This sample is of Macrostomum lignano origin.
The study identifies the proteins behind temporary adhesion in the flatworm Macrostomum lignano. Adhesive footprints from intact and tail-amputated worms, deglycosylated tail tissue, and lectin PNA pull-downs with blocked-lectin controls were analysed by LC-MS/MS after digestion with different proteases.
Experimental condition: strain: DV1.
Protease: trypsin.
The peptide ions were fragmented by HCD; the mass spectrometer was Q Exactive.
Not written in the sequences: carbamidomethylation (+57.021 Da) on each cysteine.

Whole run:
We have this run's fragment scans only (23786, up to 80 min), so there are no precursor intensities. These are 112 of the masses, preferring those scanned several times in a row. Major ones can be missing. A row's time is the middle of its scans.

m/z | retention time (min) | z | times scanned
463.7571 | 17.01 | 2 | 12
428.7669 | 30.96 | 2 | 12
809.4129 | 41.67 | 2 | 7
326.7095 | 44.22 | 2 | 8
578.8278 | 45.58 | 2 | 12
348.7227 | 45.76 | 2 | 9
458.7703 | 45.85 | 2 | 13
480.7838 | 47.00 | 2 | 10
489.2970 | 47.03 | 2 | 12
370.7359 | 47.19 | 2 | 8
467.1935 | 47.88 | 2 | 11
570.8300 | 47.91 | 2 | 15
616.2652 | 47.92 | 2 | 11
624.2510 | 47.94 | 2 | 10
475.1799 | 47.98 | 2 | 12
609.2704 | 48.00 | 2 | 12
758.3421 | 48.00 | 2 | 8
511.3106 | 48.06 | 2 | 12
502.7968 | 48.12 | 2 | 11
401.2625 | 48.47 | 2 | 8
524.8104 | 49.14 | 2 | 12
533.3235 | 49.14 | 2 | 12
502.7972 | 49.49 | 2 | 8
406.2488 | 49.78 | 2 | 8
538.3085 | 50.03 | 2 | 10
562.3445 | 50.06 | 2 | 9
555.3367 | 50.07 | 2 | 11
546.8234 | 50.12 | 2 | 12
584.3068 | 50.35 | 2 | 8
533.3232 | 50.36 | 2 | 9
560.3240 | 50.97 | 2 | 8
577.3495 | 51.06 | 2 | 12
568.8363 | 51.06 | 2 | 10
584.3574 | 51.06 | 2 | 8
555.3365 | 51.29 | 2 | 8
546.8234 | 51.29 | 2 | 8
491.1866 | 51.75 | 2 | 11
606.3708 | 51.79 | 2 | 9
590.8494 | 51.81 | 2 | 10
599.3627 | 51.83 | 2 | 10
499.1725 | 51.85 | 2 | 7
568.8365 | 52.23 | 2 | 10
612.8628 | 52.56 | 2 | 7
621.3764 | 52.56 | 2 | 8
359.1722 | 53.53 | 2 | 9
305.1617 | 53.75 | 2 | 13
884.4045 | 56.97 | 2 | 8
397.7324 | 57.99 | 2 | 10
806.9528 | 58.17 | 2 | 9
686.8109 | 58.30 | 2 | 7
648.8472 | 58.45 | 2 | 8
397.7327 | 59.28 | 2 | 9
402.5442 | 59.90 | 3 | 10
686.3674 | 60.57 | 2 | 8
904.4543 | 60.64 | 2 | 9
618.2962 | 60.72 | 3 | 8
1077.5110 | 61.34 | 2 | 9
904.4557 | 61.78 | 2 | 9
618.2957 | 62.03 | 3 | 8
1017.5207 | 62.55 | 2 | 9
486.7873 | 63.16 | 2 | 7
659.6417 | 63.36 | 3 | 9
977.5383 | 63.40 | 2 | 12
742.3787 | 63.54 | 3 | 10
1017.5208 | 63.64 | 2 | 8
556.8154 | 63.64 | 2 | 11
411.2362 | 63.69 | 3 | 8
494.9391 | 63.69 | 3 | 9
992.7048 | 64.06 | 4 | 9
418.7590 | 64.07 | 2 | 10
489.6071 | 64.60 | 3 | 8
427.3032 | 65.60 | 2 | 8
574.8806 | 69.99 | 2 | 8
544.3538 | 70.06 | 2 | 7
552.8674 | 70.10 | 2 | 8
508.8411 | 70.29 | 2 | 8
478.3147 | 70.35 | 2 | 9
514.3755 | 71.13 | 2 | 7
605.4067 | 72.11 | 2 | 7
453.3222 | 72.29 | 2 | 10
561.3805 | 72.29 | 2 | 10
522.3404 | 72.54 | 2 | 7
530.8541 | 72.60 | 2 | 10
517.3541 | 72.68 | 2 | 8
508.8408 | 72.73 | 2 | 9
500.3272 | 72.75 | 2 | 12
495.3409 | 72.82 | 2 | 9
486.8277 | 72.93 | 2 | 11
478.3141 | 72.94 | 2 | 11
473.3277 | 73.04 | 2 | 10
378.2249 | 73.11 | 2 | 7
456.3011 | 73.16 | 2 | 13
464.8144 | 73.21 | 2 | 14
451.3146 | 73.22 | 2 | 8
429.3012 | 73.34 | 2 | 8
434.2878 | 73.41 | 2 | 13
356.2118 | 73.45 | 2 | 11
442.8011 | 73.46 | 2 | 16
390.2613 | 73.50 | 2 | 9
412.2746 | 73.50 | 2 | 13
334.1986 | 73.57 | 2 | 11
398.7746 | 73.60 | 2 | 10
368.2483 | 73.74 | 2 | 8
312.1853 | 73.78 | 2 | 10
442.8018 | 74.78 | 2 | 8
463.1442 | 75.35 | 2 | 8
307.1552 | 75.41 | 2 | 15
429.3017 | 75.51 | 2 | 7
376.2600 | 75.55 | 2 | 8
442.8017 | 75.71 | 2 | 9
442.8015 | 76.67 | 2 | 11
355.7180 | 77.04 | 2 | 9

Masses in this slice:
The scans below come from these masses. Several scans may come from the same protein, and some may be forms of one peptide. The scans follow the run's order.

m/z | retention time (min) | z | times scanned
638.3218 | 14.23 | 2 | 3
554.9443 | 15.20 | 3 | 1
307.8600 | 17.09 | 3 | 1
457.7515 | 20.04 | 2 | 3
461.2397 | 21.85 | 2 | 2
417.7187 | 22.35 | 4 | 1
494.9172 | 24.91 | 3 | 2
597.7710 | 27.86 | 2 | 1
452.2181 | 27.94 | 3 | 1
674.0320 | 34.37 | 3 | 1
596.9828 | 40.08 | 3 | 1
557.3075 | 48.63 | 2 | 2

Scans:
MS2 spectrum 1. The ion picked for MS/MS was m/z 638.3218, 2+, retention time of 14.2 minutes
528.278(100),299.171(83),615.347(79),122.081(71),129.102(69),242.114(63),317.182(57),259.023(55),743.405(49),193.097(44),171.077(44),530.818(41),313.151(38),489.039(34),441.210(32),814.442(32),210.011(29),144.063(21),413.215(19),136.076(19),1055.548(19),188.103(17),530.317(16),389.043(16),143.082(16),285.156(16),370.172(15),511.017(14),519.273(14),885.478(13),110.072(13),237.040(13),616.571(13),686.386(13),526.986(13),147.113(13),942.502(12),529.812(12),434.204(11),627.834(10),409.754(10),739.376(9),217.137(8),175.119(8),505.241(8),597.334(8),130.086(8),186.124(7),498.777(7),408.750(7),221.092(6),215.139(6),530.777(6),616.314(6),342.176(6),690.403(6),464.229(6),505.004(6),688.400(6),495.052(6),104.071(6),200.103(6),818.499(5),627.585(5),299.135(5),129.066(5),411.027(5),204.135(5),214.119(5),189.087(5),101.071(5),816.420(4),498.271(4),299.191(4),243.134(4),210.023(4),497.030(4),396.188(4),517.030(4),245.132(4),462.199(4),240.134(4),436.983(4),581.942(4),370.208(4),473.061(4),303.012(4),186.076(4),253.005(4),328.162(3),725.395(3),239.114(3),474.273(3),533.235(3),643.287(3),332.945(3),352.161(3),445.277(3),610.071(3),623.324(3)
Annotation: no assignments
First choice: not identified

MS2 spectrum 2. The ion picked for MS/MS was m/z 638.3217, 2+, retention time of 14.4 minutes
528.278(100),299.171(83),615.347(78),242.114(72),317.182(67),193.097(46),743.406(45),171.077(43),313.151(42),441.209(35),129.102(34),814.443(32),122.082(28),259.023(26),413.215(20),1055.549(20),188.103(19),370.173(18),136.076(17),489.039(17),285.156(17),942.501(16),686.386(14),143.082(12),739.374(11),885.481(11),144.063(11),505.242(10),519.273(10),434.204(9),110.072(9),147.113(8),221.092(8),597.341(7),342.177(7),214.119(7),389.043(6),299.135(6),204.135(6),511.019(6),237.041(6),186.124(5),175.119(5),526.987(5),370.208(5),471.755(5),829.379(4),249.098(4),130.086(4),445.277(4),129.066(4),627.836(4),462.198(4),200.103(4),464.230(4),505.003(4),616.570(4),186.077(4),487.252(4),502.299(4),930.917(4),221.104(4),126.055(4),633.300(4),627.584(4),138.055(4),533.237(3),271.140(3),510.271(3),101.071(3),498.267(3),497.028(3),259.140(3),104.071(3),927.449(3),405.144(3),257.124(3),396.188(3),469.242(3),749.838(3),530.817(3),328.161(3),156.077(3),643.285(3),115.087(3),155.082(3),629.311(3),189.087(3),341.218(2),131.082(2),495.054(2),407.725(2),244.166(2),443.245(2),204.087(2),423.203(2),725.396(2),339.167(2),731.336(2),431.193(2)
Annotation: no assignments
First choice: no peptide assigned

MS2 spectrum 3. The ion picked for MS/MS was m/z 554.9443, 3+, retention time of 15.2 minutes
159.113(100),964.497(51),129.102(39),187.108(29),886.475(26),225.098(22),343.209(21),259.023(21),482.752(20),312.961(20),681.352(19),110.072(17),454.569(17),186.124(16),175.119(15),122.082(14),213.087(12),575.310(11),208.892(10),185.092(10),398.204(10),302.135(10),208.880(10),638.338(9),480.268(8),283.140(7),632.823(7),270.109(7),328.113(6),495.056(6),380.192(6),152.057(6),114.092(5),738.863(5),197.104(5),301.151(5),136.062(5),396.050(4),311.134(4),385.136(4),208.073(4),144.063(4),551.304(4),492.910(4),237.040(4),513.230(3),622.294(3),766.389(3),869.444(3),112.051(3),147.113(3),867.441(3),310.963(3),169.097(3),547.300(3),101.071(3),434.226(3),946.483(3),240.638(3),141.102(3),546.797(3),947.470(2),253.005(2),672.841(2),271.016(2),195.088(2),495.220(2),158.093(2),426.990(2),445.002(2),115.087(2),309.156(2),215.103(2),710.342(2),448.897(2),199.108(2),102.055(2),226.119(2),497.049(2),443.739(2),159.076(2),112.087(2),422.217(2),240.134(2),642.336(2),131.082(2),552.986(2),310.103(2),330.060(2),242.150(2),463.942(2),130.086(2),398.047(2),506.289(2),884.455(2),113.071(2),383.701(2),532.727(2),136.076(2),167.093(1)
Annotation:
m/z 101.071: imm Q
m/z 110.072: imm H
m/z 112.087: imm R-NH3
m/z 131.082: int(SA-CO)
m/z 158.093: y1-NH3
m/z 159.076: int(SA)
m/z 159.113: a2
m/z 169.097: b2-H2O
m/z 175.119: y1
m/z 185.092: int(DP-CO)
m/z 186.124: int(GK)
m/z 187.108: b2
m/z 199.108: int(PT)
m/z 213.087: int(DP)
m/z 215.103: int(VD)
m/z 240.638: y4^2
m/z 270.109: int(PDG)
m/z 301.151: int(DGK)
m/z 302.135: b3
m/z 328.113: int(DPD)
m/z 343.209: y3
m/z 383.701: y7^2
m/z 385.136: int(DPDG)
m/z 398.204: int(PDGK)
m/z 434.226: y8^2
m/z 454.569: y13^3
m/z 480.268: y4
m/z 482.752: y9^2
m/z 492.910: y14^3
m/z 546.797: y10^2
m/z 547.300: y10^2+i
m/z 551.304: y5
m/z 575.310: y11^2
m/z 622.294: int(PTQSAH)
m/z 632.823: y12^2
m/z 638.338: y6
m/z 672.841: y13-NH3^2
m/z 681.352: y13^2
m/z 738.863: y14^2
m/z 766.389: y7
m/z 867.441: y8
m/z 946.483: y9-H2O
m/z 947.470: y9-NH3
m/z 964.497: y9
First choice: SVDPDGKPTQSAHPAR
Posterior probability: 0.99
From: Peptidyl-prolyl cis-trans isomerase NIMA-interacting 4 (A0A1I8JP35)

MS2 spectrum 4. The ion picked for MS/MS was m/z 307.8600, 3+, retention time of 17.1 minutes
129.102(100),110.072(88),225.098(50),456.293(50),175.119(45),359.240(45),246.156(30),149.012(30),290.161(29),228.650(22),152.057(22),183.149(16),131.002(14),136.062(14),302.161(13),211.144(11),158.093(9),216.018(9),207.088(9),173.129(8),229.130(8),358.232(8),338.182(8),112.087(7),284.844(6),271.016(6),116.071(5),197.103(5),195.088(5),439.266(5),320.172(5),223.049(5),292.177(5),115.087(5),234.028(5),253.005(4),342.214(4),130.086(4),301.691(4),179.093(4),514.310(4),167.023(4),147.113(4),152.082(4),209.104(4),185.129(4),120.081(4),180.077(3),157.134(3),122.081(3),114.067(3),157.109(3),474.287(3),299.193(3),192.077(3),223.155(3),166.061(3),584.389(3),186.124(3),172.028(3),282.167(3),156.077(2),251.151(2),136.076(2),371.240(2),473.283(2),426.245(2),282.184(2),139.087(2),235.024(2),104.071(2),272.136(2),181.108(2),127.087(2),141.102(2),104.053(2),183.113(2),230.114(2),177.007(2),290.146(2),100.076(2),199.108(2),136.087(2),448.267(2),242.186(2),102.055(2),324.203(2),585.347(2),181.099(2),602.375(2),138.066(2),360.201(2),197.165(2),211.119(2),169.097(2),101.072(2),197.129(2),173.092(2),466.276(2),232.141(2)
Annotation:
m/z 110.072: imm H
m/z 112.087: imm R-NH3
m/z 157.109: y1-H2O
m/z 157.134: int(LA-CO)
m/z 158.093: y1-NH3
m/z 175.119: y1
m/z 183.149: int(PL-CO)
m/z 185.129: int(LA)
m/z 197.103: a2
m/z 207.088: b2-H2O
m/z 211.144: int(PL)
m/z 225.098: b2
m/z 228.650: y4^2
m/z 229.130: y2-NH3
m/z 242.186: int(LK)
m/z 246.156: y2
m/z 282.167: b5^2
m/z 320.172: b3-H2O
m/z 338.182: b3
m/z 342.214: y3-NH3
m/z 359.240: y3
m/z 439.266: y4-NH3
m/z 448.267: b4-H2O
m/z 456.293: y4
m/z 466.276: b4
m/z 584.389: y5
First choice: HSLKPLAR
Posterior probability: 0.99
From: 3-ketoacyl-CoA thiolase, mitochondrial (A0A1I8GAA2)

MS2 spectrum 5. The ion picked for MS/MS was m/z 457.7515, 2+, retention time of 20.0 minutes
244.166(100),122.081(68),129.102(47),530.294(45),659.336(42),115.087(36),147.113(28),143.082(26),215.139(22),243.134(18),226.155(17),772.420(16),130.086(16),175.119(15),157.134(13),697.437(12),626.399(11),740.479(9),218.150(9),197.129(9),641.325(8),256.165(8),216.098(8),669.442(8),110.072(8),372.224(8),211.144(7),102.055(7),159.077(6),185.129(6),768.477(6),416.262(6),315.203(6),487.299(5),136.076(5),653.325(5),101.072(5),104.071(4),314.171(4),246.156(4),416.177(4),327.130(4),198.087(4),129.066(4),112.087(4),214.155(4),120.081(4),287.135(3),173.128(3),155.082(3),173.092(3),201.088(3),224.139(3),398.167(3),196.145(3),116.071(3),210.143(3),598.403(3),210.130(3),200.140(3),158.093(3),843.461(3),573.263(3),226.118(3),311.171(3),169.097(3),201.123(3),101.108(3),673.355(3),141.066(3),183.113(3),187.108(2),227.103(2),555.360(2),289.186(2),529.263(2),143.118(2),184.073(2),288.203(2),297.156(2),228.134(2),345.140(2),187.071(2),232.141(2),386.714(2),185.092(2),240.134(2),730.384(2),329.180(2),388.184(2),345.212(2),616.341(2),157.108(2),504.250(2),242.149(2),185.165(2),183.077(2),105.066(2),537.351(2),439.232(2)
Annotation:
m/z 101.072: int(GA-CO)
m/z 101.108: imm K
m/z 102.055: imm E
m/z 115.087: a2
m/z 129.066: int(GA)
m/z 129.102: y1-H2O
m/z 130.086: y1-NH3
m/z 141.066: int(AS-H2O)
m/z 143.082: b2
m/z 147.113: y1
m/z 157.134: int(AL-CO)
m/z 159.077: int(AS)
m/z 169.097: int(AP)
m/z 173.092: int(EA-CO)
m/z 183.077: int(EA-H2O)
m/z 185.129: int(AL)
m/z 198.087: int(ASG-H2O)
m/z 201.088: int(EA)
m/z 215.139: int(LE-CO)
m/z 216.098: int(ASG)
m/z 226.118: int(GAP)
m/z 226.155: y2-H2O
m/z 243.134: int(LE)
m/z 244.166: y2
m/z 256.165: b3
m/z 287.135: int(ASGA)
m/z 314.171: int(ALE)
m/z 315.203: y3
m/z 345.140: int(EASG)
m/z 372.224: y4
m/z 386.714: y8^2
m/z 530.294: y6
m/z 641.325: y7-H2O
m/z 653.325: b8-H2O
m/z 659.336: y7
m/z 772.420: y8
m/z 843.461: y9
First choice: AALEASGAPK
Posterior probability: 0.99
From: 3-ketoacyl-CoA thiolase, mitochondrial (A0A1I8GAA2)

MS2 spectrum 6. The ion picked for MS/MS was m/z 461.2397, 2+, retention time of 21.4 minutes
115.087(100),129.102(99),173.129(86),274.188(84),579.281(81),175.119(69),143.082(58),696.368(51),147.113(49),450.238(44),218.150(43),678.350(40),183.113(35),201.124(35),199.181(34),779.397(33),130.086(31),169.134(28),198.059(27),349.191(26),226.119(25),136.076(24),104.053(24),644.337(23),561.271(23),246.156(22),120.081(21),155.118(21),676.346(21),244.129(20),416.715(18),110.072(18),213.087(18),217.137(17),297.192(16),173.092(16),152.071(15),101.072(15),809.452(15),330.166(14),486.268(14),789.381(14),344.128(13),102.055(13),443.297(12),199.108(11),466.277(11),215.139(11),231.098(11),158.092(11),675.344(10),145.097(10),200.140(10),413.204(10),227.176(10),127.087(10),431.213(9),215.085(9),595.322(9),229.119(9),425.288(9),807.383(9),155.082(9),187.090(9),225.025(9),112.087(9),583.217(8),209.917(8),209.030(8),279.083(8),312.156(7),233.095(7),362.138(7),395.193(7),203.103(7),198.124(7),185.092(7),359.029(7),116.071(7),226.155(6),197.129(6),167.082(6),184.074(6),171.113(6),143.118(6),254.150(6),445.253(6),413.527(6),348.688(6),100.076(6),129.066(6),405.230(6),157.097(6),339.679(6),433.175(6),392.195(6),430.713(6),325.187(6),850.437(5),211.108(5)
Annotation:
m/z 102.055: imm E
m/z 104.053: imm M
m/z 115.087: a2
m/z 129.102: y1-H2O
m/z 130.086: y1-NH3
m/z 143.082: b2
m/z 147.113: y1
m/z 200.140: y2-H2O
m/z 201.124: y2-NH3
m/z 218.150: y2
m/z 226.119: b3-H2O
m/z 244.129: b3
m/z 312.156: int(TVE-H2O)
m/z 325.187: b4-H2O
m/z 330.166: int(TVE)
m/z 339.679: y6^2
m/z 344.128: int(ETM-H2O)
m/z 349.191: y3
m/z 362.138: int(ETM)
m/z 416.715: y8-H2O^2
m/z 431.213: int(TVET)
m/z 433.175: int(ETMA)
m/z 450.238: y4
m/z 561.271: y5-H2O
m/z 579.281: y5
m/z 678.350: y6
m/z 779.397: y7
m/z 850.437: y8
First choice: AATVETMAK
Posterior probability: 0.99
From: 3-ketoacyl-CoA thiolase, mitochondrial (A0A1I8GAA2)

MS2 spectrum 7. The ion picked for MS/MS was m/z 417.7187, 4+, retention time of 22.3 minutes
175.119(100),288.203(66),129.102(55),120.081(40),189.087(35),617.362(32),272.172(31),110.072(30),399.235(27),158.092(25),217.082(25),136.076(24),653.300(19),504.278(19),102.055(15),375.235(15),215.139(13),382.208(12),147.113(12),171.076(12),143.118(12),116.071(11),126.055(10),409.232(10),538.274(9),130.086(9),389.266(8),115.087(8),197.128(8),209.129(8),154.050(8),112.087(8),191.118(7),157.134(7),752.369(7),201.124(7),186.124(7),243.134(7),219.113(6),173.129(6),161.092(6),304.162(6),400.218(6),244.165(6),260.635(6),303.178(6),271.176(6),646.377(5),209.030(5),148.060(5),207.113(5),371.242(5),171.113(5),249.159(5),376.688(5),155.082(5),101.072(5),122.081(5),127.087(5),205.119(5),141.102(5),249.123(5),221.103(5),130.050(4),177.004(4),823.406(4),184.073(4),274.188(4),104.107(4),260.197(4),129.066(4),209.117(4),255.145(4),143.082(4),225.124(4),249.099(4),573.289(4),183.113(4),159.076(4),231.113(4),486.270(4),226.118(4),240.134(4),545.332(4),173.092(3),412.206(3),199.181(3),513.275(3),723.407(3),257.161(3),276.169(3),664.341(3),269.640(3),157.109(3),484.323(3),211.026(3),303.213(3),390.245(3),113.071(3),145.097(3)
Annotation:
m/z 102.055: imm E
m/z 110.072: imm H
m/z 112.087: imm R-NH3
m/z 120.081: imm F
m/z 157.109: y1-H2O
m/z 158.092: y1-NH3
m/z 175.119: y1
m/z 186.124: b2
m/z 205.119: y3^2
m/z 255.145: y2-NH3
m/z 260.635: y4-H2O^2
m/z 269.640: y4^2
m/z 272.172: y2
m/z 276.169: b6-H2O^2
m/z 371.242: b4
m/z 376.688: y6^2
m/z 409.232: y3
m/z 412.206: y7^2
m/z 538.274: y4
m/z 653.300: y5
m/z 752.369: y6
m/z 823.406: y7
First choice: GKKGPTEFAVDEHPR
Posterior probability: 0.99
From: 3-ketoacyl-CoA thiolase, mitochondrial (A0A1I8GAA2)

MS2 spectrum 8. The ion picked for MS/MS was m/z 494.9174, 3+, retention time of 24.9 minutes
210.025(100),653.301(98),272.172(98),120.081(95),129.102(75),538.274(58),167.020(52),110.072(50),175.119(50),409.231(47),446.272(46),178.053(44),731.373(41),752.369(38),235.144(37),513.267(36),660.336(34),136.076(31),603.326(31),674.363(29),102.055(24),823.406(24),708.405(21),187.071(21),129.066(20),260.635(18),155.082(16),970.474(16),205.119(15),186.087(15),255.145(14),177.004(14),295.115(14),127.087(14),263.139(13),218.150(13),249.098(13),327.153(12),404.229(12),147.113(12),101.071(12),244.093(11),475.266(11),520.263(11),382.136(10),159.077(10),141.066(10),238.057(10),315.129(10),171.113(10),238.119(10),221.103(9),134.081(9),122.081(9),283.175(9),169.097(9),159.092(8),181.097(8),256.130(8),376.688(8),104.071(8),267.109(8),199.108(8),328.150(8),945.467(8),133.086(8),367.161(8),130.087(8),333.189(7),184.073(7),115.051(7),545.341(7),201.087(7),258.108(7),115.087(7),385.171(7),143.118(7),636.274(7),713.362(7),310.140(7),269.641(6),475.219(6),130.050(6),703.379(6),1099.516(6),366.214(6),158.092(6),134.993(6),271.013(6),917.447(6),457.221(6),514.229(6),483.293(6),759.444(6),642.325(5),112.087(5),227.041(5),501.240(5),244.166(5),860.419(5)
Relative to scan 7, the neutral mass is about 185.12 Da lighter. Shared peaks include scan 7's y3, y3^2, y4, y4^2, y5, y6, y6^2 and y7.
Annotation:
m/z 102.055: imm E
m/z 110.072: imm H
m/z 112.087: imm R-NH3
m/z 120.081: imm F
m/z 127.087: int(GP-CO)
m/z 133.086: b3-H2O^2
m/z 143.118: int(AV-CO)
m/z 155.082: int(GP)
m/z 158.092: y1-NH3
m/z 169.097: b2-NH3
m/z 171.113: int(AV)
m/z 175.119: y1
m/z 181.097: int(PT-H2O)
m/z 199.108: int(PT)
m/z 205.119: y3^2
m/z 238.119: int(GPT-H2O)
m/z 249.098: int(EH-H2O)
m/z 255.145: y2-NH3
m/z 256.130: int(GPT)
m/z 260.635: y4-H2O^2
m/z 267.109: int(EH)
m/z 269.641: y4^2
m/z 272.172: y2
m/z 283.175: b3
m/z 310.140: int(PTE-H2O)
m/z 327.153: y5^2
m/z 328.150: int(PTE)
m/z 366.214: b4-H2O
m/z 376.688: y6^2
m/z 382.136: int(DEH)
m/z 385.171: int(GPTE)
m/z 409.231: y3
m/z 475.219: int(PTEF)
m/z 513.267: b5
m/z 520.263: y4-H2O
m/z 538.274: y4
m/z 636.274: y5-NH3
m/z 642.325: b6-H2O
m/z 653.301: y5
m/z 660.336: b6
m/z 703.379: a7
m/z 713.362: b7-H2O
m/z 731.373: b7
m/z 752.369: y6
m/z 823.406: y7
m/z 945.467: b9
m/z 970.474: y8
m/z 1099.516: y9
First choice: KGPTEFAVDEHPR
Posterior probability: 0.99
From: 3-ketoacyl-CoA thiolase, mitochondrial (A0A1I8GAA2)
Probable second peptide in the scan: AGGEAGAAWAK (2+), giving b2 129.066, y1 147.113, b3 186.087, y2 218.150, b4 315.129, y3 404.229, y4 475.266, b7 514.229, y6 603.326, y7 674.363, y10 917.447

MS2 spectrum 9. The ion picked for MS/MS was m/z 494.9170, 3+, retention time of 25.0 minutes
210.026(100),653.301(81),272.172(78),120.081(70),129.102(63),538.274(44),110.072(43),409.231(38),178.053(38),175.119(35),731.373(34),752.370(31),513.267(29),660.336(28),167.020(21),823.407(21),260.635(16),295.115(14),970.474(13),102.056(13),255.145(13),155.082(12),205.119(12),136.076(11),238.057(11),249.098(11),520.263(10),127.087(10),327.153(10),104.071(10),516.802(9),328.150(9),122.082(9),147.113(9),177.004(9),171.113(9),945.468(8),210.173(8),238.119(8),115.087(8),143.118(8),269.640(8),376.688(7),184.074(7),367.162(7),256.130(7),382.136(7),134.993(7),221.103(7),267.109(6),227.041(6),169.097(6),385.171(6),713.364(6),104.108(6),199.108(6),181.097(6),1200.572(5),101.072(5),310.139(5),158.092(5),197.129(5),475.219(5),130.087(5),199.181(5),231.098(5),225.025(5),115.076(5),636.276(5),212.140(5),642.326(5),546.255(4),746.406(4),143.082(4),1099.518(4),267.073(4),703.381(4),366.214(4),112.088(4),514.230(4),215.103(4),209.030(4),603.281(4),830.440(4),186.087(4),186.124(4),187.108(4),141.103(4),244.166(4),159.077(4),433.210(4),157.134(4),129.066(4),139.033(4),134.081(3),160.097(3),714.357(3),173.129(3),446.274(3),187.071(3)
Same precursor as scan 8 and at about the same time. Shared peaks include scan 8's y4^2, y5, y5^2, y6, y6^2, y7, y8 and y9.
Annotation:
m/z 102.056: imm E
m/z 110.072: imm H
m/z 112.088: imm R-NH3
m/z 120.081: imm F
m/z 127.087: int(GP-CO)
m/z 143.118: int(AV-CO)
m/z 155.082: int(GP)
m/z 158.092: y1-NH3
m/z 169.097: b2-NH3
m/z 171.113: int(AV)
m/z 175.119: y1
m/z 181.097: int(PT-H2O)
m/z 186.124: b2
m/z 187.108: int(VD-CO)
m/z 199.108: int(PT)
m/z 205.119: y3^2
m/z 215.103: int(VD)
m/z 231.098: int(TE)
m/z 238.119: int(GPT-H2O)
m/z 249.098: int(EH-H2O)
m/z 255.145: y2-NH3
m/z 256.130: int(GPT)
m/z 260.635: y4-H2O^2
m/z 267.109: int(EH)
m/z 269.640: y4^2
m/z 272.172: y2
m/z 310.139: int(PTE-H2O)
m/z 327.153: y5^2
m/z 328.150: int(PTE)
m/z 366.214: b4-H2O
m/z 376.688: y6^2
m/z 382.136: int(DEH)
m/z 385.171: int(GPTE)
m/z 409.231: y3
m/z 433.210: y11^3
m/z 475.219: int(PTEF)
m/z 513.267: b5
m/z 520.263: y4-H2O
m/z 538.274: y4
m/z 546.255: int(PTEFA)
m/z 636.276: y5-NH3
m/z 642.326: b6-H2O
m/z 653.301: y5
m/z 660.336: b6
m/z 703.381: a7
m/z 713.364: b7-H2O
m/z 731.373: b7
m/z 752.370: y6
m/z 823.407: y7
m/z 830.440: b8
m/z 945.468: b9
m/z 970.474: y8
m/z 1099.518: y9
m/z 1200.572: y10
First choice: KGPTEFAVDEHPR
Posterior probability: 0.99
From: 3-ketoacyl-CoA thiolase, mitochondrial (A0A1I8GAA2)

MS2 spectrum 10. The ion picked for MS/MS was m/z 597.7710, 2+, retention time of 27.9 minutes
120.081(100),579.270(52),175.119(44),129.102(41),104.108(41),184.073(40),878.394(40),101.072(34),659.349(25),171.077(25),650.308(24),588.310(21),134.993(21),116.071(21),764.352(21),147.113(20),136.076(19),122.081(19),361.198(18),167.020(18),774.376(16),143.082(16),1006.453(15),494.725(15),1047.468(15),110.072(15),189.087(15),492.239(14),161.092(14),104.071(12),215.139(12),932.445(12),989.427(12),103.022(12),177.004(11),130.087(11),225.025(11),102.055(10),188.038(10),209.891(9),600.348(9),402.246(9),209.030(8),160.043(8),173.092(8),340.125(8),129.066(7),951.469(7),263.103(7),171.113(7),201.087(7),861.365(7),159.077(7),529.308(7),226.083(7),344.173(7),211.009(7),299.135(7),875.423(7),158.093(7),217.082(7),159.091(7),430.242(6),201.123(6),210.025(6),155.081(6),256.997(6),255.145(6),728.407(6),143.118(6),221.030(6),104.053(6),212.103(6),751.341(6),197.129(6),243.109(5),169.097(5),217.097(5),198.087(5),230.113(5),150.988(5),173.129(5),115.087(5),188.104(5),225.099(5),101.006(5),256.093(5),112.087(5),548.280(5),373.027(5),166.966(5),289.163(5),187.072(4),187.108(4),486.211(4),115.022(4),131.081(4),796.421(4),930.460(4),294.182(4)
Annotation:
m/z 101.072: imm Q
m/z 104.053: imm M
m/z 112.087: imm R-NH3
m/z 158.093: y1-NH3
m/z 159.091: imm W
m/z 161.092: a2
m/z 171.077: b2-H2O
m/z 175.119: y1
m/z 189.087: b2
m/z 299.135: b3-H2O
m/z 344.173: y2-NH3
m/z 361.198: y2
m/z 492.239: y3
m/z 494.725: y8-H2O^2
m/z 579.270: y4
m/z 650.308: y5
m/z 764.352: y6
m/z 861.365: y7-NH3
m/z 878.394: y7
m/z 989.427: y8-NH3
m/z 1006.453: y8
First choice: STQNNASMWR
Posterior probability: 0.99
From: Protein transport protein Sec61 subunit beta (BOX15_Mlig027617g1, A0A267ETK4)

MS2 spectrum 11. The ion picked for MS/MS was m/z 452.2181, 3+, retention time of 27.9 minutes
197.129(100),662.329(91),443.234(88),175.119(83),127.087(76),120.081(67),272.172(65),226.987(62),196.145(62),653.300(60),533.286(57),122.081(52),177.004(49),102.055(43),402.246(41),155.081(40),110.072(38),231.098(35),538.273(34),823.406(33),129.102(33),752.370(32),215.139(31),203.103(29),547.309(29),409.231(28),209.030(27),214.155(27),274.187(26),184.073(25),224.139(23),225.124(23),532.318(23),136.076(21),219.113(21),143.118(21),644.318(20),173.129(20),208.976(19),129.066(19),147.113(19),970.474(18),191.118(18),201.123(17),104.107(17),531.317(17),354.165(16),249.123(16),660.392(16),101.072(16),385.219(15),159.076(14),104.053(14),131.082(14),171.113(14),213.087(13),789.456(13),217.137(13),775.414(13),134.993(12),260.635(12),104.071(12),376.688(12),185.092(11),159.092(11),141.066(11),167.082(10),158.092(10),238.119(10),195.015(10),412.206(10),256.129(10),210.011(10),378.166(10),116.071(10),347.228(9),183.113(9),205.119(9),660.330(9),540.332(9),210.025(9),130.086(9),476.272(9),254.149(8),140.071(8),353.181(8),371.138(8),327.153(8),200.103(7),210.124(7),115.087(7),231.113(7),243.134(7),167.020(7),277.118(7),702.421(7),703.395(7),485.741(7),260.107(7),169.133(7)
Relative to scan 9, the neutral mass is about 128.10 Da lighter. The peaks in common include that scan's y3^2, y4, y5, y5^2, y6, y6^2, y7 and y8.
Annotation:
m/z 102.055: imm E
m/z 110.072: imm H
m/z 120.081: imm F
m/z 127.087: a2
m/z 155.081: b2
m/z 158.092: y1-NH3
m/z 175.119: y1
m/z 205.119: y3^2
m/z 238.119: b3-H2O
m/z 256.129: b3
m/z 260.635: y4-H2O^2
m/z 272.172: y2
m/z 327.153: y5^2
m/z 376.688: y6^2
m/z 378.166: int(TEF)
m/z 409.231: y3
m/z 412.206: y7^2
m/z 485.741: y8^2
m/z 538.273: y4
m/z 653.300: y5
m/z 752.370: y6
m/z 823.406: y7
m/z 970.474: y8
First choice: GPTEFAVDEHPR
Posterior probability: 0.99
From: 3-ketoacyl-CoA thiolase, mitochondrial (A0A1I8GAA2)

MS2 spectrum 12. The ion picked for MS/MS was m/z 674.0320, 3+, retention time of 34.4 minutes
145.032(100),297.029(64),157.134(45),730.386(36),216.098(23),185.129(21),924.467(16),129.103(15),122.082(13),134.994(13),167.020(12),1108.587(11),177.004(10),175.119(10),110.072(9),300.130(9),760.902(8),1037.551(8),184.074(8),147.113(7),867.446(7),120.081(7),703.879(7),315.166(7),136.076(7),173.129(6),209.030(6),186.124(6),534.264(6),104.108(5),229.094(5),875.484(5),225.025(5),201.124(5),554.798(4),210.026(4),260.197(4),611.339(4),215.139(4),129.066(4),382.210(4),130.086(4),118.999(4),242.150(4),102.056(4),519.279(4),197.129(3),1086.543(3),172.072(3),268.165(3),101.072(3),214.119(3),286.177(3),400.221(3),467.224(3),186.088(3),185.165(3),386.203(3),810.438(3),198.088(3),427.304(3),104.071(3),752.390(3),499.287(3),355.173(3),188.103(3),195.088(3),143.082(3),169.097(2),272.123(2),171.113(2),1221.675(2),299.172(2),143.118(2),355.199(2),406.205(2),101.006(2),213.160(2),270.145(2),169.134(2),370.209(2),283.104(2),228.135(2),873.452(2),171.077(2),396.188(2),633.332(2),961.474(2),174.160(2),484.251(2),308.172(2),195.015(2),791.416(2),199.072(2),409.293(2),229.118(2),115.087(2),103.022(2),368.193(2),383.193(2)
Annotation:
m/z 110.072: imm H
m/z 157.134: a2
m/z 175.119: y1
m/z 185.129: b2
m/z 186.088: int(GGA)
m/z 198.088: int(GAS-H2O)
m/z 216.098: int(GAS)
m/z 228.135: int(VGA)
m/z 229.094: int(NGG)
m/z 242.150: int(GAI)
m/z 268.165: b3-H2O
m/z 286.177: b3
m/z 299.172: int(GGAI)
m/z 300.130: int(NGGA)
m/z 308.172: int(LGH)
m/z 315.166: int(TNV)
m/z 382.210: b4-H2O
m/z 383.193: b4-NH3
m/z 400.221: b4
m/z 406.205: y4
m/z 499.287: b5
m/z 519.279: y11^2
m/z 534.264: y6
m/z 554.798: y12^2
m/z 611.339: y13^2
m/z 633.332: y7
m/z 703.879: y16^2
m/z 730.386: y8
m/z 752.390: y17-NH3^2
m/z 760.902: y17^2
m/z 810.438: y18^2
m/z 867.446: y9
m/z 924.467: y10
m/z 1037.551: y11
m/z 1108.587: y12
m/z 1221.675: y13
First choice: AITNVNGGAIALGHPVGASGSR with an M+1 precursor
Posterior probability: 0.99
From: 3-ketoacyl-CoA thiolase, mitochondrial (A0A1I8GAA2)

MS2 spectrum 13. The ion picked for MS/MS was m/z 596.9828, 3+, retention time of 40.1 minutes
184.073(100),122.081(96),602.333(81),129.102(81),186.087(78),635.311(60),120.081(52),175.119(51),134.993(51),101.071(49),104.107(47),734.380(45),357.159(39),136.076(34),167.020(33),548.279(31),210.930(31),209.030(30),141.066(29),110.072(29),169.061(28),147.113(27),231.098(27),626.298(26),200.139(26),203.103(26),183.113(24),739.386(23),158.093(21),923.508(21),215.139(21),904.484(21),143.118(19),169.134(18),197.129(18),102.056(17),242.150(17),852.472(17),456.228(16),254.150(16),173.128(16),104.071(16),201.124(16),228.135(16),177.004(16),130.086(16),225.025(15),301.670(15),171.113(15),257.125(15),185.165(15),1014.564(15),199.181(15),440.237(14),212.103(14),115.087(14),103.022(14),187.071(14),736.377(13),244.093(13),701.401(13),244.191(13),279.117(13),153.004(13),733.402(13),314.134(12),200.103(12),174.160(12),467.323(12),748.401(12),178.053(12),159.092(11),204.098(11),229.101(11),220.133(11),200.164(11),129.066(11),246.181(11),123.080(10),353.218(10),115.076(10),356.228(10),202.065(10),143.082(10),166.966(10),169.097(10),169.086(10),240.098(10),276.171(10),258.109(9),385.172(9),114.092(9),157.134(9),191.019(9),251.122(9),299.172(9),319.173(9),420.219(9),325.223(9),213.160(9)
Annotation:
m/z 101.071: imm Q
m/z 102.056: imm E
m/z 120.081: imm F
m/z 129.102: y1-H2O
m/z 130.086: y1-NH3
m/z 147.113: y1
m/z 158.093: a2
m/z 169.061: b2-NH3
m/z 186.087: b2
m/z 240.098: b3-NH3
m/z 246.181: y2
m/z 257.125: b3
m/z 301.670: y5^2
m/z 356.228: y3-H2O
m/z 602.333: y5
m/z 701.401: y6
m/z 1014.564: y9
First choice: ANADGAFKAEIVPMQVK
Posterior probability: 0.90
From: 3-ketoacyl-CoA thiolase, mitochondrial (A0A1I8GAA2)

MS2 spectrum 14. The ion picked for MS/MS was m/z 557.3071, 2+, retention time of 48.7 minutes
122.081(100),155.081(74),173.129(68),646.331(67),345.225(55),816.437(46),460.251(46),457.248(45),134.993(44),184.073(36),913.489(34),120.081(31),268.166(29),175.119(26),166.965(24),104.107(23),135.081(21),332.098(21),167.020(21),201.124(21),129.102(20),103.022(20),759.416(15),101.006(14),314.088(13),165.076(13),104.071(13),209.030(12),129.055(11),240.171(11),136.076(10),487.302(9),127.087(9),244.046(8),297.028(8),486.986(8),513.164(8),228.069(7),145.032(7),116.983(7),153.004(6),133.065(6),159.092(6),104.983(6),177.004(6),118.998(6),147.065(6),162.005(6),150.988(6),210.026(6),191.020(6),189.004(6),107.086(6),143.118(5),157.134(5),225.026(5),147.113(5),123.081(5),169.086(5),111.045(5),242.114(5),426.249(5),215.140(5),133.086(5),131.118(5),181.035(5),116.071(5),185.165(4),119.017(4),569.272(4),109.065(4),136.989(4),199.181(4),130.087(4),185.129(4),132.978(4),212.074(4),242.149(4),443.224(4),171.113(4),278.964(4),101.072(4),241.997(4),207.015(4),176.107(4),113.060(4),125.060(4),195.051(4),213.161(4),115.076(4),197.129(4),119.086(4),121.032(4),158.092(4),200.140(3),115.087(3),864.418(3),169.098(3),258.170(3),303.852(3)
Annotation: no assignments
First choice: no peptide assigned

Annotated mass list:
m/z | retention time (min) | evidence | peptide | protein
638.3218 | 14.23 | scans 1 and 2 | unknown | -
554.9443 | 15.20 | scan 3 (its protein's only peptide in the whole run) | SVDPDGKPTQSAHPAR | Peptidyl-prolyl cis-trans isomerase NIMA-interacting 4 (A0A1I8JP35) (rests on one peptide)
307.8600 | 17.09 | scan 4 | HSLKPLAR | 3-ketoacyl-CoA thiolase, mitochondrial (A0A1I8GAA2)
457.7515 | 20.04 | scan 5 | AALEASGAPK | 3-ketoacyl-CoA thiolase, mitochondrial (A0A1I8GAA2)
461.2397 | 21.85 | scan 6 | AATVETMAK | 3-ketoacyl-CoA thiolase, mitochondrial (A0A1I8GAA2)
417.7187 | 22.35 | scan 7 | GKKGPTEFAVDEHPR | 3-ketoacyl-CoA thiolase, mitochondrial (A0A1I8GAA2)
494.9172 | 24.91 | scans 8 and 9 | KGPTEFAVDEHPR | 3-ketoacyl-CoA thiolase, mitochondrial (A0A1I8GAA2)
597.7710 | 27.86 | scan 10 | STQNNASMWR | Protein transport protein Sec61 subunit beta (A0A267ETK4)
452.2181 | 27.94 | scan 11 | GPTEFAVDEHPR | 3-ketoacyl-CoA thiolase, mitochondrial (A0A1I8GAA2)
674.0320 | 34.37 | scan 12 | AITNVNGGAIALGHPVGASGSR with an M+1 precursor | 3-ketoacyl-CoA thiolase, mitochondrial (A0A1I8GAA2)
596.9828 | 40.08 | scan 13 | ANADGAFKAEIVPMQVK | 3-ketoacyl-CoA thiolase, mitochondrial (A0A1I8GAA2)
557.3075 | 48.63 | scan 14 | unknown | -

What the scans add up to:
- Scans 4, 5, 6, 7, 8, 9, 11, 12 and 13: 8 peptides of 3-ketoacyl-CoA thiolase, mitochondrial (A0A1I8GAA2). These scans cover residues 44-53, 198-238, 275-282 and 343-364 of its 400 residues.